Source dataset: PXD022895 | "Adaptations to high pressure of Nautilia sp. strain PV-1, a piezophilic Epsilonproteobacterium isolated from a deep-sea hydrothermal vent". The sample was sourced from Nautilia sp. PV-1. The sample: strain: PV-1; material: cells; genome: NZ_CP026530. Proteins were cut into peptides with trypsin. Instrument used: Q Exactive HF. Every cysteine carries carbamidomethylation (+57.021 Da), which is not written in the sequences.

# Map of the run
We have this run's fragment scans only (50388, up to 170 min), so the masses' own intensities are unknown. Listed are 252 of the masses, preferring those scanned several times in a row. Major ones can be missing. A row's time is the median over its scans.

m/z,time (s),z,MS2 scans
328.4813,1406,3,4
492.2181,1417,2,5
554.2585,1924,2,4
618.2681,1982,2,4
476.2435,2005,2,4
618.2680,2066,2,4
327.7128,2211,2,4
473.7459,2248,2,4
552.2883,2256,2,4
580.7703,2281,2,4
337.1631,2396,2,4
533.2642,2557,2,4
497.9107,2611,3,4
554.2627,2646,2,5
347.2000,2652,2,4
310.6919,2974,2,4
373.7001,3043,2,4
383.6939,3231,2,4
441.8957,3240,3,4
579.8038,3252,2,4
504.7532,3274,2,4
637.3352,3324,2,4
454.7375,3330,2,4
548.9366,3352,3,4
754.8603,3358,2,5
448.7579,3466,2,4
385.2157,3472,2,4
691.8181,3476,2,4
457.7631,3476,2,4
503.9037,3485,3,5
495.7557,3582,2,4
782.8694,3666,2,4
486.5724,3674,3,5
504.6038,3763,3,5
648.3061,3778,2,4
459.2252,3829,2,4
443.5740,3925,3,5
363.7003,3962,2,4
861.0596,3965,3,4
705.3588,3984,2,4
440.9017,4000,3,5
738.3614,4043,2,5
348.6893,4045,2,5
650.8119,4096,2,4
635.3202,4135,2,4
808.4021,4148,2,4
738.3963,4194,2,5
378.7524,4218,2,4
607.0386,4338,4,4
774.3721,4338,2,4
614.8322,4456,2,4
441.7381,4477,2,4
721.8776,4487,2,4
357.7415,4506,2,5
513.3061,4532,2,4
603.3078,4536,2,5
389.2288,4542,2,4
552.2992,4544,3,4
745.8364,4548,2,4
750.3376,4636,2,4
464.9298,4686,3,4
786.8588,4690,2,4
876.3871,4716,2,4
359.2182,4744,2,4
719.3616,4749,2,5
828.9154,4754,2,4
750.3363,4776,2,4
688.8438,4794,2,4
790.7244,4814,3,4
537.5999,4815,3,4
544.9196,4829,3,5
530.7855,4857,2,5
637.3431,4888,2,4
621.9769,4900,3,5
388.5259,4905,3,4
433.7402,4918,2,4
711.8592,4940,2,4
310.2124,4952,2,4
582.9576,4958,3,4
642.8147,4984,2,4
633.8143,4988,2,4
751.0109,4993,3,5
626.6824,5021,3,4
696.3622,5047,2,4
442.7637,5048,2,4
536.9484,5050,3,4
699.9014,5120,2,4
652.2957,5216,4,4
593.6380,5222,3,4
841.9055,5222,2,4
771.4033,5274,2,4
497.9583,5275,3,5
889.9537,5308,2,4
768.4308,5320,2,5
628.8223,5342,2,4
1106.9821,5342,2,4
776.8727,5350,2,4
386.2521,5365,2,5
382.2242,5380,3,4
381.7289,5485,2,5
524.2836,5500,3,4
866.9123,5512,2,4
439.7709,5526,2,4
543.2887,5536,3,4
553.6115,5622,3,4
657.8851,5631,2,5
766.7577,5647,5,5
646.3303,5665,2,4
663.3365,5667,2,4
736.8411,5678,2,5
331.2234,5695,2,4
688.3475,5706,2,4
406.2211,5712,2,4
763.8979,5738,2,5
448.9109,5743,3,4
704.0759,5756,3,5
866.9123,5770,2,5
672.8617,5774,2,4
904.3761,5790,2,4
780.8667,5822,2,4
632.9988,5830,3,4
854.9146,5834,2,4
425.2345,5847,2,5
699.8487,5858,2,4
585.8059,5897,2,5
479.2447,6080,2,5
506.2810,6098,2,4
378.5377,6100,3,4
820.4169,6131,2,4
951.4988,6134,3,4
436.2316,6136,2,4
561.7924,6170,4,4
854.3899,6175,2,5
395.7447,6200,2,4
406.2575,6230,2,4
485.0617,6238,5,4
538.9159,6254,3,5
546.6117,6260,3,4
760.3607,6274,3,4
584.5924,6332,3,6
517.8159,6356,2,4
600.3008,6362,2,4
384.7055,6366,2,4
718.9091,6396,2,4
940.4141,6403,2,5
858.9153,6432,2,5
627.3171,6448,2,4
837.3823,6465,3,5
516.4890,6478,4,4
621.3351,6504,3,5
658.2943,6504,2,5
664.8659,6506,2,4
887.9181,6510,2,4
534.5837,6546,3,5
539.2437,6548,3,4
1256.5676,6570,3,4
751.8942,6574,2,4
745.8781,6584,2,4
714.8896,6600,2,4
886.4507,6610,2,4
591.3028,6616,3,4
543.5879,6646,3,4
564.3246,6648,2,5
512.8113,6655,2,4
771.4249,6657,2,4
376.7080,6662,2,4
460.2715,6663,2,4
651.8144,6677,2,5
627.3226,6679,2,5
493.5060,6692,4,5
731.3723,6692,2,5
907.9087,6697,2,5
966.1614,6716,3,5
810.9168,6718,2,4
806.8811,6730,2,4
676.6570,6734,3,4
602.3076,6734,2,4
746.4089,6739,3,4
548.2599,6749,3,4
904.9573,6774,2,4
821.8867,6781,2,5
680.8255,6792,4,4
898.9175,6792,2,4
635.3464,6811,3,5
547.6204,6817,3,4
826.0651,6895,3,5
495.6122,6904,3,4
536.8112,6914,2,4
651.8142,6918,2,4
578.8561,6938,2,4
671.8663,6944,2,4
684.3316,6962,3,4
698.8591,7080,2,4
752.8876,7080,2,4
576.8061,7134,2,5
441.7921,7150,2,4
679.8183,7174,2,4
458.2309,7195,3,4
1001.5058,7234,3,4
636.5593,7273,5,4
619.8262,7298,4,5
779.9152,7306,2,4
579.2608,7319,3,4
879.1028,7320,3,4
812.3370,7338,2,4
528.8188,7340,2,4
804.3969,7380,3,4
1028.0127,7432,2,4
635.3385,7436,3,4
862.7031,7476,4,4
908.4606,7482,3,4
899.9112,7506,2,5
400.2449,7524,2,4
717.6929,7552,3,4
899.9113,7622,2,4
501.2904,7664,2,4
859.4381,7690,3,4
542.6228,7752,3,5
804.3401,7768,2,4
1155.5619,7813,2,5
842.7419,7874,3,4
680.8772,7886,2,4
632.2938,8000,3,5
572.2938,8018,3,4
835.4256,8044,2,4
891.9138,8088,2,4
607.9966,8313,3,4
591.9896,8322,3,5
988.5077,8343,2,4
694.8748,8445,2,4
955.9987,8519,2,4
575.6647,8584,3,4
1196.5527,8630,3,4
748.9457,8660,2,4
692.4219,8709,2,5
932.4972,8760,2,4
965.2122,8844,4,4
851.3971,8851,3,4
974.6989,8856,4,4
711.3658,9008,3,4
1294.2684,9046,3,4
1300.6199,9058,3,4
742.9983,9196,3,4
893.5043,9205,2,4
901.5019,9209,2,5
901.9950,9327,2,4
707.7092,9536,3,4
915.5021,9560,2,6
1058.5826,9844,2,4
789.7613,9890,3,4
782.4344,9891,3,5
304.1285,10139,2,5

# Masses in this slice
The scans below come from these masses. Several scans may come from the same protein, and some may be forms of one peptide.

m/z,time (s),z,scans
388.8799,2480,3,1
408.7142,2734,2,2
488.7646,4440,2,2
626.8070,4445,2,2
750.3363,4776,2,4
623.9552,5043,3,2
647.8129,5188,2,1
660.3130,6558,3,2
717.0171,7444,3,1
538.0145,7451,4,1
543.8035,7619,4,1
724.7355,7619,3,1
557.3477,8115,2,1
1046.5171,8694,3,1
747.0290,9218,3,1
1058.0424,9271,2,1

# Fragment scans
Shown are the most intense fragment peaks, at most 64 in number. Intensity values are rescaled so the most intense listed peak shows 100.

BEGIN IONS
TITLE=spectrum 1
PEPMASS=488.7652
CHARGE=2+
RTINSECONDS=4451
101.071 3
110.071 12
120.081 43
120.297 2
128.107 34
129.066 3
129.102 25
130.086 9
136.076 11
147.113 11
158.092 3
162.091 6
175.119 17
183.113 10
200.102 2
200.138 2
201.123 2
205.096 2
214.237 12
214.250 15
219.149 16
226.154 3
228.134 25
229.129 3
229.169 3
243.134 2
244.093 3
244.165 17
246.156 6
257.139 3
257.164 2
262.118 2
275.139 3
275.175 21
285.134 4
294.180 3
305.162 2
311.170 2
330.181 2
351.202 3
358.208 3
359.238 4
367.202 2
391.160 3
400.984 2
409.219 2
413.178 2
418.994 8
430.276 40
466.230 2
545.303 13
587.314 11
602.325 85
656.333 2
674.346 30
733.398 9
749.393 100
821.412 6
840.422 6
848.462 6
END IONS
First choice: GAVFGDAIAR
ID confidence: very high, 99%
Fragment assignments: 101.07 [a2], 120.08 [imm. F], 129.07 [b2], 158.09 [y1-NH3], 175.12 [y1], 200.14 [a3], 205.10 [internal-FG], 228.13 [b3], 229.13 [y2-NH3], 244.09 [internal-GDA], 246.16 [y2], 359.24 [y3], 391.16 [internal-FGDA], 430.28 [y4], 545.30 [y5], 602.33 [y6], 749.39 [y7], 848.46 [y8]

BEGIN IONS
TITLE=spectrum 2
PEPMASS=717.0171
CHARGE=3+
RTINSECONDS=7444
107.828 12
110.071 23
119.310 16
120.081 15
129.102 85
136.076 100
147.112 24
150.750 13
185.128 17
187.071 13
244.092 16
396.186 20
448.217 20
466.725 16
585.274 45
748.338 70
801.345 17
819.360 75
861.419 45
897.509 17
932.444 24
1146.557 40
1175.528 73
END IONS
First choice: EDGRPTYLAGDIIYHWDK
ID confidence: very high, 99%
Fragment assignments: 110.07 [imm. H], 129.10 [y1-H2O], 136.08 [imm. Y], 147.11 [y1], 185.13 [internal-LA], 244.09 [internal-AGD], 448.22 [y3], 466.73 [b8^2+], 585.27 [y4], 748.34 [y5], 801.35 [b7-H2O], 819.36 [b7], 861.42 [y6], 932.44 [b8], 1146.56 [y9], 1175.53 [b11]

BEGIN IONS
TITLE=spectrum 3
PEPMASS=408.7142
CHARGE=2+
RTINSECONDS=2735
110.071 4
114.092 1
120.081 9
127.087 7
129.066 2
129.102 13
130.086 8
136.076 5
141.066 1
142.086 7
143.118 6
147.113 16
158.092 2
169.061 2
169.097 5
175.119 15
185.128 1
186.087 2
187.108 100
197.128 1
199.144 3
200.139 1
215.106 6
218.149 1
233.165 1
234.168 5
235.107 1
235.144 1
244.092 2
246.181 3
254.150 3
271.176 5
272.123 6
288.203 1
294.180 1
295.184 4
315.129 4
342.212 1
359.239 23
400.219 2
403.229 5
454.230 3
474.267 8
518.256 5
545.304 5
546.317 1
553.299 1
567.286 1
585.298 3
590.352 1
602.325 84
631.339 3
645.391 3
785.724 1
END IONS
First choice: DVGADALR
ID confidence: very high, 99%
Fragment assignments: 129.07 [internal-GA], 158.09 [y1-NH3], 175.12 [y1], 185.13 [internal-AL], 187.11 [a2], 244.09 [internal-GAD], 271.18 [y2-NH3], 272.12 [b3], 288.20 [y2], 315.13 [internal-GADA], 342.21 [y3-NH3], 359.24 [y3], 474.27 [y4], 545.30 [y5], 585.30 [y6-NH3], 602.33 [y6]

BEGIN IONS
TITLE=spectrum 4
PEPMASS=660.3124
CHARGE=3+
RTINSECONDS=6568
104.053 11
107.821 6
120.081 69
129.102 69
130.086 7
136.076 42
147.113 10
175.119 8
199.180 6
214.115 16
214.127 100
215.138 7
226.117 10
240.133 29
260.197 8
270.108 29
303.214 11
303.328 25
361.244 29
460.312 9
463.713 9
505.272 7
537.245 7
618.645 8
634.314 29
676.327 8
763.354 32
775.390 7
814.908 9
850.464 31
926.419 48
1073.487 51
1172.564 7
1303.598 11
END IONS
First choice: none found

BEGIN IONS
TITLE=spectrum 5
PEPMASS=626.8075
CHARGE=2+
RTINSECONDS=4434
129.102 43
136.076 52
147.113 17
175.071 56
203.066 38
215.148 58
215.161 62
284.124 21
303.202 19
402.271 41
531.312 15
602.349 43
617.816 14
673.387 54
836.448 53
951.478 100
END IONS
First choice: DSVDYAAEVGVK
ID confidence: very high, 99%
Fragment assignments: 129.10 [y1-H2O], 136.08 [imm. Y], 147.11 [y1], 175.07 [a2], 203.07 [b2], 284.12 [b3-H2O], 303.20 [y3], 402.27 [y4], 531.31 [y5], 602.35 [y6], 673.39 [y7], 836.45 [y8], 951.48 [y9]

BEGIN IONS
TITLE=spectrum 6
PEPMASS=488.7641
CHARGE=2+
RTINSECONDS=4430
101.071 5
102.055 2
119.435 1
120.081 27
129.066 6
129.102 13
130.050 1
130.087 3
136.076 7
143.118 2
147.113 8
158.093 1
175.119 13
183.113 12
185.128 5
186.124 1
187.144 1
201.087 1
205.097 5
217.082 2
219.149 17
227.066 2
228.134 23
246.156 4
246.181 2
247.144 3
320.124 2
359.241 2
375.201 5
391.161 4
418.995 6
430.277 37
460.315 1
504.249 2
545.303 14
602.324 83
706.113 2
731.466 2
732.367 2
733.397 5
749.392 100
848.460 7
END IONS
The same precursor as scan 1 and at about the same time. Recurring here: scan 1's y1, y2, y3, y4, y5, y6, y7 and y8.
First choice: GAVFGDAIAR
ID confidence: very high, 99%
Fragment assignments: 101.07 [a2], 120.08 [imm. F], 129.07 [b2], 158.09 [y1-NH3], 175.12 [y1], 185.13 [internal-AI], 205.10 [internal-FG], 219.15 [internal-VF-CO], 228.13 [b3], 246.16 [y2], 247.14 [internal-VF], 320.12 [internal-FGD], 359.24 [y3], 375.20 [b4], 391.16 [internal-FGDA], 430.28 [y4], 545.30 [y5], 602.32 [y6], 732.37 [y7-NH3], 749.39 [y7], 848.46 [y8]

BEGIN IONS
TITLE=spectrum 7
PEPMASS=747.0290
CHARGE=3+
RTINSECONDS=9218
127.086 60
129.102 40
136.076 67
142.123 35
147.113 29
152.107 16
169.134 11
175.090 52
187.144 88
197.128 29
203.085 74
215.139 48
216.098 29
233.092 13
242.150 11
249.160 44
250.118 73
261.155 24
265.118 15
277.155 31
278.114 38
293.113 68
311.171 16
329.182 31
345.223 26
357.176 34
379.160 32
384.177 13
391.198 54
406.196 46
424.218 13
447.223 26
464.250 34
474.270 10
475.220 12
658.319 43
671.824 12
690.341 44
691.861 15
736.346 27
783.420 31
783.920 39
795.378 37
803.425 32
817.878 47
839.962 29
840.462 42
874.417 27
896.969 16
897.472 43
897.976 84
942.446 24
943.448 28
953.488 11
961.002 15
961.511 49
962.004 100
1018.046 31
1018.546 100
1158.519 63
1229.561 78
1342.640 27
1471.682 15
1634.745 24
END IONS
First choice: LTNYLYELASEFHSFYNK
ID confidence: very high, 99%
Fragment assignments: 129.10 [y1-H2O], 136.08 [imm. Y], 147.11 [y1], 187.14 [a2], 197.13 [b2-H2O], 215.14 [b2], 261.16 [y2], 311.17 [b3-H2O], 329.18 [b3], 379.16 [internal-TNY], 391.20 [internal-NYL], 406.20 [internal-LYE], 424.22 [y3], 475.22 [b4-NH3], 658.32 [y5], 671.82 [y11^2+], 736.35 [y12^2+], 795.38 [y6], 817.88 [y13^2+], 874.42 [y14^2+], 942.45 [y7], 943.45 [y7 isotope], 1158.52 [y9], 1229.56 [y10], 1342.64 [y11], 1471.68 [y12], 1634.75 [y13]

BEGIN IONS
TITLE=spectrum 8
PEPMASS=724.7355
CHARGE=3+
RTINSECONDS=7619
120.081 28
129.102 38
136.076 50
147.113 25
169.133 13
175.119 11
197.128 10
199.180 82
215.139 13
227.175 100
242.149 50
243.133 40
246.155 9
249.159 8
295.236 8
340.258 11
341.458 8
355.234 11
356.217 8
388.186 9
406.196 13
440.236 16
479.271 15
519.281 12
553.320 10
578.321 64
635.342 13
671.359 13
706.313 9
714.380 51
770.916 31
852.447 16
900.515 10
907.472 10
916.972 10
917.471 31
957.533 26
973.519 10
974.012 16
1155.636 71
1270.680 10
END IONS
First choice: ILLEYISANPTGPLHIGHAR
ID confidence: very high, 99%
Fragment assignments: 136.08 [imm. Y], 175.12 [y1], 199.18 [a2], 215.14 [internal-LE-CO], 227.18 [b2], 243.13 [internal-LE], 246.16 [y2], 340.26 [b3], 356.22 [internal-LLE], 388.19 [internal-LEY-H2O], 406.20 [internal-LEY], 440.24 [y4], 479.27 [y9^2+], 519.28 [internal-LLEY], 553.32 [y5], 578.32 [y11^2+], 635.34 [y12^2+], 714.38 [y14^2+], 770.92 [y15^2+], 852.45 [y16^2+], 900.52 [y8], 916.97 [y17^2+], 957.53 [y9], 973.52 [y18^2+], 974.01 [y18^2+ isotope], 1155.64 [y11]

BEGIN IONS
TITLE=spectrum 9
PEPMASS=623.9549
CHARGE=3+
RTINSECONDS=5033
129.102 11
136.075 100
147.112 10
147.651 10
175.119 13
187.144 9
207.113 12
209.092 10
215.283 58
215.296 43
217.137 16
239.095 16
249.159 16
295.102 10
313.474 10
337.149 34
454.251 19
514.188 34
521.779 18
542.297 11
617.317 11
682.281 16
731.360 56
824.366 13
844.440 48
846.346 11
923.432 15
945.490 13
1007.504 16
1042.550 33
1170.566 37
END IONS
First choice: QDSSNPAYYINYAHAR
ID confidence: high, 90%
Fragment assignments: 136.08 [imm. Y], 175.12 [y1], 454.25 [y4], 514.19 [b5-H2O], 617.32 [y5], 682.28 [b7-H2O], 731.36 [y6], 844.44 [y7], 1007.50 [y8], 1170.57 [y9]

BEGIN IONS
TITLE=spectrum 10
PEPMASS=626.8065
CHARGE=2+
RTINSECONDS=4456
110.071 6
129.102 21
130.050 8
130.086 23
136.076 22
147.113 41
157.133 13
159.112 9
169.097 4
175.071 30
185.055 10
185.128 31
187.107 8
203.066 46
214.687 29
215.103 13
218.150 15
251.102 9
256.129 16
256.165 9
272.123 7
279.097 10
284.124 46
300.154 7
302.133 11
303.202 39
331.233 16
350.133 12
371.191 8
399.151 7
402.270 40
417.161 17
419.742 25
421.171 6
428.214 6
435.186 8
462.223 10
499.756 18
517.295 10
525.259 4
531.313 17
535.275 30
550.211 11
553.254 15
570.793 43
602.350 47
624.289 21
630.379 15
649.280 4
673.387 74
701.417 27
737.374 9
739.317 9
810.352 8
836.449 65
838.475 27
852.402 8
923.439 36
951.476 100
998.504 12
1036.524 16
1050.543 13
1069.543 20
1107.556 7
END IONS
The same precursor as scan 5 and at about the same time. Shared peaks include that scan's y1, y3, y4, y5, y6, y7, y8 and y9.
First choice: DSVDYAAEVGVK
ID confidence: very high, 99%
Fragment assignments: 129.10 [y1-H2O], 130.09 [y1-NH3], 136.08 [imm. Y], 147.11 [y1], 159.11 [internal-SV-CO], 169.10 [internal-SV-H2O], 175.07 [a2], 185.06 [b2-H2O], 187.11 [internal-SV], 203.07 [b2], 215.10 [internal-VD], 251.10 [internal-DY-CO], 256.17 [internal-VGV], 272.12 [internal-AAE], 279.10 [internal-DY], 284.12 [b3-H2O], 300.15 [internal-AEV], 302.13 [b3], 303.20 [y3], 350.13 [internal-DYA], 371.19 [internal-AAEV], 399.15 [b4-H2O], 402.27 [y4], 417.16 [b4], 421.17 [internal-DYAA], 435.19 [internal-YAAE], 531.31 [y5], 602.35 [y6], 673.39 [y7], 836.45 [y8], 951.48 [y9], 1050.54 [y10]

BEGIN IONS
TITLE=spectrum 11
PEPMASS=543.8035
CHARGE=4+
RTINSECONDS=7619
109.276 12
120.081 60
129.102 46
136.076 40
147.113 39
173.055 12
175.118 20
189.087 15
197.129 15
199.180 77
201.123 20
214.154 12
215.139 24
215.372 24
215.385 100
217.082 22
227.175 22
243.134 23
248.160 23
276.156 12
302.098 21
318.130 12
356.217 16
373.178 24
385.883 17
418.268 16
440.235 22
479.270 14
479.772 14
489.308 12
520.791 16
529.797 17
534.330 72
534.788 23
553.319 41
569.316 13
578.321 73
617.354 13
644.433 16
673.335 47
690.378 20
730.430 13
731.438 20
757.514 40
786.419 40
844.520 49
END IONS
Same neutral mass as scan 8, at another charge and at about the same time. Recurring here: that scan's b2, y1, y4, y5, y9^2+ and y11^2+.
First choice: ILLEYISANPTGPLHIGHAR
ID confidence: high, 90%
Fragment assignments: 136.08 [imm. Y], 175.12 [y1], 199.18 [a2], 227.18 [b2], 356.22 [internal-LLE], 385.88 [y11^3+], 440.24 [y4], 479.27 [y9^2+], 479.77 [y9^2+ isotope], 520.79 [y10-H2O^2+], 529.80 [y10^2+], 553.32 [y5], 569.32 [y11-H2O^2+], 578.32 [y11^2+], 690.38 [y6]

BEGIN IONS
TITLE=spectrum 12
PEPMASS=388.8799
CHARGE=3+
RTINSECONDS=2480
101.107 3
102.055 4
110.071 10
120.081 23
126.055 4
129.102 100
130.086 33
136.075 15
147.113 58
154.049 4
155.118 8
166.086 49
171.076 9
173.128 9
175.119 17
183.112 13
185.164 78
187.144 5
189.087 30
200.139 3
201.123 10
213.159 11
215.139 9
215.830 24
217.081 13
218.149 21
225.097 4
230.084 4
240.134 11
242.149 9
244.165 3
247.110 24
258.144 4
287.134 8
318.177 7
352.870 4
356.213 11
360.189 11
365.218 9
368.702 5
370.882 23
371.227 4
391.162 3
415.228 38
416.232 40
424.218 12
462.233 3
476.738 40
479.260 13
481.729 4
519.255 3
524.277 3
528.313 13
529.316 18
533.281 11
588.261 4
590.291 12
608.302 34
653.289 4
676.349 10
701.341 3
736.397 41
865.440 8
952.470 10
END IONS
First choice: VLSEKENFAK
ID confidence: very high, 99%
Fragment assignments: 101.11 [imm. K], 102.06 [imm. E], 120.08 [imm. F], 129.10 [y1-H2O], 130.09 [y1-NH3], 147.11 [y1], 183.11 [y3^2+], 185.16 [a2], 189.09 [internal-SE-CO], 200.14 [y2-H2O], 201.12 [y2-NH3], 213.16 [b2], 217.08 [internal-SE], 218.15 [y2], 240.13 [y4^2+], 258.14 [internal-EK], 360.19 [y6-NH3^2+], 365.22 [y3], 368.70 [y6^2+], 391.16 [internal-ENF], 424.22 [y7-H2O^2+], 462.23 [y4-NH3], 476.74 [y8^2+], 479.26 [y4], 519.26 [internal-KENF], 524.28 [y9-H2O^2+], 533.28 [y9^2+], 590.29 [y5-H2O], 608.30 [y5], 736.40 [y6], 865.44 [y7], 952.47 [y8]

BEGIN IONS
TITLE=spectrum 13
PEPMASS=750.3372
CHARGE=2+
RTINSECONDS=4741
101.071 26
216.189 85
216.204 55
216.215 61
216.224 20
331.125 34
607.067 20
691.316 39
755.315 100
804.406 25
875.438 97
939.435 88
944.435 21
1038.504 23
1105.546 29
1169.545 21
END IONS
First choice: DSQMVAIGM[+15.9949]GMTSR
ID confidence: low, 45%
Other possibilities: DSQMVAIGMGM[+15.9949]TSR (low, 40%)
Positional isomers that this scan does not fully resolve.
Fragment assignments, taking the likeliest candidate: 101.07 [imm. Q], 331.13 [b3], 691.32 [y7-CH4SO], 755.32 [y7], 804.41 [y8-CH4SO], 875.44 [y9-CH4SO], 939.44 [y9], 1038.50 [y10], 1105.55 [y11-CH4SO], 1169.55 [y11]

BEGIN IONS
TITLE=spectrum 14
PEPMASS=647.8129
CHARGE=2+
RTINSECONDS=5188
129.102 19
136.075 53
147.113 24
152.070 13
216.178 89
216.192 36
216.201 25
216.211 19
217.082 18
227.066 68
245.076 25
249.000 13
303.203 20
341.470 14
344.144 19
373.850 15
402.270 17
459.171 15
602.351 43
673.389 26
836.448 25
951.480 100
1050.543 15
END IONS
Compared with scan 5, the neutral mass is about 42.01 Da heavier. Recurring here: scan 5's y1, y3, y4, y6, y7, y8 and y9. Shifted by that mass: scan 5's b2 to 245.08.
First choice: [+42.0106]-DSVDYAAEVGVK
ID confidence: high, 90%
Fragment assignments: 129.10 [y1-H2O], 136.08 [imm. Y], 147.11 [y1], 217.08 [a2], 227.07 [b2-H2O], 245.08 [b2], 303.20 [y3], 344.14 [b3], 402.27 [y4], 459.17 [b4], 602.35 [y6], 673.39 [y7], 836.45 [y8], 951.48 [y9], 1050.54 [y10]

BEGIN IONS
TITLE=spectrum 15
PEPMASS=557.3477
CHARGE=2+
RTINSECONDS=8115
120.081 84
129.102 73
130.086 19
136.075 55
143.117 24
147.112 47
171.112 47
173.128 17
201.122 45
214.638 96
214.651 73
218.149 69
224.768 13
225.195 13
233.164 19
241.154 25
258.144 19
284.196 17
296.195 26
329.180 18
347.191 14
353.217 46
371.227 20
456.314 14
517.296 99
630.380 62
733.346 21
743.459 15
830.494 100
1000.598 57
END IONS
First choice: LGLSLLGIEAK
ID confidence: very high, 99%
Fragment assignments: 129.10 [y1-H2O], 130.09 [y1-NH3], 143.12 [a2], 147.11 [y1], 171.11 [b2], 201.12 [y2-NH3], 218.15 [y2], 258.14 [internal-GLS], 284.20 [b3], 329.18 [y3-H2O], 347.19 [y3], 353.22 [b4-H2O], 371.23 [b4], 517.30 [y5], 630.38 [y6], 743.46 [y7], 830.49 [y8], 1000.60 [y10]

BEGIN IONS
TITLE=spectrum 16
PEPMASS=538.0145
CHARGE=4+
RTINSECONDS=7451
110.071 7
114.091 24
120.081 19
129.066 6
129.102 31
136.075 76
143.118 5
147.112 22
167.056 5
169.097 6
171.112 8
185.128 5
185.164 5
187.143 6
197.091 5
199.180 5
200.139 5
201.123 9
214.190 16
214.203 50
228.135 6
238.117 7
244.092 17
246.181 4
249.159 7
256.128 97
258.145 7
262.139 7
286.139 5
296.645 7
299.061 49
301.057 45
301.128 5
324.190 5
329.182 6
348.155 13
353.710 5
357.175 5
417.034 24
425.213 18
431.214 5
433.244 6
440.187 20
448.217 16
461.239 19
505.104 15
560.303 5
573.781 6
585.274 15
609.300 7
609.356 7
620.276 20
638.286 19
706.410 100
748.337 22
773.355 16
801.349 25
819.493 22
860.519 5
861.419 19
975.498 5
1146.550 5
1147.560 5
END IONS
The same neutral mass as scan 2, in a different charge state and at about the same time. Shared peaks include that scan's y1, y3, y4, y5, y6 and y9.
First choice: EDGRPTYLAGDIIYHWDK
ID confidence: high, 90%
Fragment assignments: 110.07 [imm. H], 129.10 [y1-H2O], 136.08 [imm. Y], 147.11 [y1], 244.09 [internal-AGD], 262.14 [y2], 286.14 [internal-GDI], 357.18 [internal-LAGD], 431.21 [y6^2+], 440.19 [b4-H2O], 448.22 [y3], 573.78 [y9^2+], 585.27 [y4], 609.30 [y10^2+], 638.29 [b6-H2O], 748.34 [y5], 801.35 [b7-H2O], 861.42 [y6], 1146.55 [y9], 1147.56 [y9 isotope]

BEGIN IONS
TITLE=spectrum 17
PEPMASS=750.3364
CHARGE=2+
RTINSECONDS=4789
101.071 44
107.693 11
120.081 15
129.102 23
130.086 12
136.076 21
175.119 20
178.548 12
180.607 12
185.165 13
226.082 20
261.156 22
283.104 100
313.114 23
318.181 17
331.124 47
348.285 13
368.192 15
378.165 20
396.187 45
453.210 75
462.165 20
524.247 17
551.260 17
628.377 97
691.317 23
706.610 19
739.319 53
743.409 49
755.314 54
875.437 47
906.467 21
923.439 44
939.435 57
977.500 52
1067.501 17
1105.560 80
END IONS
First choice: DSQMVAIGM[+15.9949]GMTSR
ID confidence: high, 85%
Other possibilities: other (very low, 15%)
Fragment assignments: 101.07 [imm. Q], 175.12 [y1], 313.11 [b3-H2O], 331.12 [b3], 378.17 [y7^2+], 462.17 [b4], 551.26 [y5], 691.32 [y7-CH4SO], 755.31 [y7], 875.44 [y9-CH4SO], 939.44 [y9]

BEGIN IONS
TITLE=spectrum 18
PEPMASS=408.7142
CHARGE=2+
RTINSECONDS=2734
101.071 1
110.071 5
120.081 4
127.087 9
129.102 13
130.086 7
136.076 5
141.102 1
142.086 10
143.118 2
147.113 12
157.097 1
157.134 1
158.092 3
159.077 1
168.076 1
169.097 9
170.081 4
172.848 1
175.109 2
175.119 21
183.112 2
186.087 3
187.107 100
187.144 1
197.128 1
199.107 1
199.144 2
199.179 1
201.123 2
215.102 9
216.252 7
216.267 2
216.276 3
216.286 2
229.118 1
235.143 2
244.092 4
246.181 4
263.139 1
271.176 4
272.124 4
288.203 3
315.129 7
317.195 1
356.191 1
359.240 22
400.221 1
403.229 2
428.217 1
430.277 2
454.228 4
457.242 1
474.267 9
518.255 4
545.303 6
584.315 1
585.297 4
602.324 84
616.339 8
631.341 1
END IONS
Same precursor as scan 3 and at about the same time. Shared peaks include that scan's b3, y1, y2, y3, y4, y5 and y6.
First choice: DVGADALR
ID confidence: very high, 99%
Fragment assignments: 129.10 [internal-VG-CO], 157.10 [internal-VG], 158.09 [y1-NH3], 175.12 [y1], 187.11 [a2], 215.10 [b2], 244.09 [internal-GAD], 271.18 [y2-NH3], 272.12 [b3], 288.20 [y2], 315.13 [internal-GADA], 359.24 [y3], 457.24 [y4-NH3], 474.27 [y4], 545.30 [y5], 584.32 [y6-H2O], 585.30 [y6-NH3], 602.32 [y6]

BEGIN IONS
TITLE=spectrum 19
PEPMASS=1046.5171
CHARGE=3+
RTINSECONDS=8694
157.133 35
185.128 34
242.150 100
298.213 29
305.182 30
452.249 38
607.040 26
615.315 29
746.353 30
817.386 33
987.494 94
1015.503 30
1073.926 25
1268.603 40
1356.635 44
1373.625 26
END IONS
First choice: AIIQPGGSIRDDEVIEAADEAGIAMYFTGK
ID confidence: high, 90%
Fragment assignments: 157.13 [a2], 185.13 [b2], 242.15 [internal-IQ], 298.21 [b3], 305.18 [y3], 452.25 [y4], 615.32 [y5], 746.35 [y6], 817.39 [y7], 987.49 [y9], 1356.64 [y26^2+], 1373.63 [y13]

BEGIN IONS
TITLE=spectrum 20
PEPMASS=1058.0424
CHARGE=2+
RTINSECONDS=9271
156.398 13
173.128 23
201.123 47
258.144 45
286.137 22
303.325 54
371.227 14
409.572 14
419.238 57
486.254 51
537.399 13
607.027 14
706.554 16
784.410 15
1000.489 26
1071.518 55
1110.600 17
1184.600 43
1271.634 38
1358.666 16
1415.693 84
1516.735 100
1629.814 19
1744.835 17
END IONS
First choice: SLGLDITGSSLASEAFFPFR
ID confidence: very high, 99%
Fragment assignments: 173.13 [a2], 201.12 [b2], 258.14 [b3], 286.14 [internal-GLD], 371.23 [b4], 419.24 [y3], 486.25 [b5], 784.41 [y6], 1000.49 [y8], 1071.52 [y9], 1184.60 [y10], 1271.63 [y11], 1358.67 [y12], 1415.69 [y13], 1516.74 [y14], 1629.81 [y15], 1744.84 [y16]

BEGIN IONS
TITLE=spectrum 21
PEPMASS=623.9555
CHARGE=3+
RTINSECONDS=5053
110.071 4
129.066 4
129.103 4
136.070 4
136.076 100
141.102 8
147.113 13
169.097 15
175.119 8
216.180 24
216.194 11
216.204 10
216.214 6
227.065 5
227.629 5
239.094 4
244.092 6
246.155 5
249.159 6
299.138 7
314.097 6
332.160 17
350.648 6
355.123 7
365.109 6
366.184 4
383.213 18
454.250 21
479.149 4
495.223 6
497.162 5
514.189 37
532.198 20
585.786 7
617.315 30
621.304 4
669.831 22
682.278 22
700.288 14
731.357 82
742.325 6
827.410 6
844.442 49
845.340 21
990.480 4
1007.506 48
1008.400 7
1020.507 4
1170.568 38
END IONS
Same precursor as scan 9 and at about the same time. Shared peaks include scan 9's y1, y4, y5, y6, y7, y8 and y9.
First choice: QDSSNPAYYINYAHAR
ID confidence: very high, 99%
Fragment assignments: 110.07 [imm. H], 136.08 [imm. Y], 141.10 [internal-PA-CO], 169.10 [internal-PA], 175.12 [y1], 227.07 [b2-NH3], 227.63 [y4^2+], 244.09 [b2], 246.16 [y2], 314.10 [b3-NH3], 332.16 [internal-PAY], 366.18 [y6^2+], 383.21 [y3], 454.25 [y4], 495.22 [internal-PAYY], 514.19 [b5-H2O], 532.20 [b5], 585.79 [y9^2+], 617.32 [y5], 621.30 [y10^2+], 669.83 [y11^2+], 682.28 [b7-H2O], 700.29 [b7], 731.36 [y6], 827.41 [y7-NH3], 844.44 [y7], 845.34 [b8-H2O], 990.48 [y8-NH3], 1007.51 [y8], 1008.40 [b9-H2O], 1170.57 [y9]

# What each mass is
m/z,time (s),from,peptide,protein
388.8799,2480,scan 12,VLSEKENFAK,argS
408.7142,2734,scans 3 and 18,DVGADALR,argS
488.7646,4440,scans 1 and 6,GAVFGDAIAR,argS
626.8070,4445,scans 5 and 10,DSVDYAAEVGVK,purH
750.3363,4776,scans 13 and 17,DSQMVAIGM[+15.9949]GMTSR,purH
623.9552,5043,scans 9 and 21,QDSSNPAYYINYAHAR,argS
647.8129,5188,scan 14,[+42.0106]-DSVDYAAEVGVK,purH
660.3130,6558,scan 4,unknown,-
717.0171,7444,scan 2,EDGRPTYLAGDIIYHWDK,argS
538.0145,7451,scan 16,EDGRPTYLAGDIIYHWDK,argS
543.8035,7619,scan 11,ILLEYISANPTGPLHIGHAR,argS
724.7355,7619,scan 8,ILLEYISANPTGPLHIGHAR,argS
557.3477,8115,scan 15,LGLSLLGIEAK,argS
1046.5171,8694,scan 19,AIIQPGGSIRDDEVIEAADEAGIAMYFTGK,purH
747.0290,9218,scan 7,LTNYLYELASEFHSFYNK,argS
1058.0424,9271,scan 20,SLGLDITGSSLASEAFFPFR,purH

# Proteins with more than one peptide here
- Scans 1, 2, 3, 6, 7, 8, 9, 11, 12, 15, 16, 18 and 21: 8 peptides of Arginine--tRNA ligase (argS, B9L8B8, Nautilia profundicola). These scans cover residues 88-97, 104-133, 291-308, 380-387, 409-424, 477-494 and 519-529 of its 532 residues.
- Scans 5, 10, 13, 14, 17, 19 and 20: 4 peptides of Bifunctional purine biosynthesis protein PurH (purH, B9L973, Nautilia profundicola). These scans cover residues 412-425 and 438-499 of its 504 residues.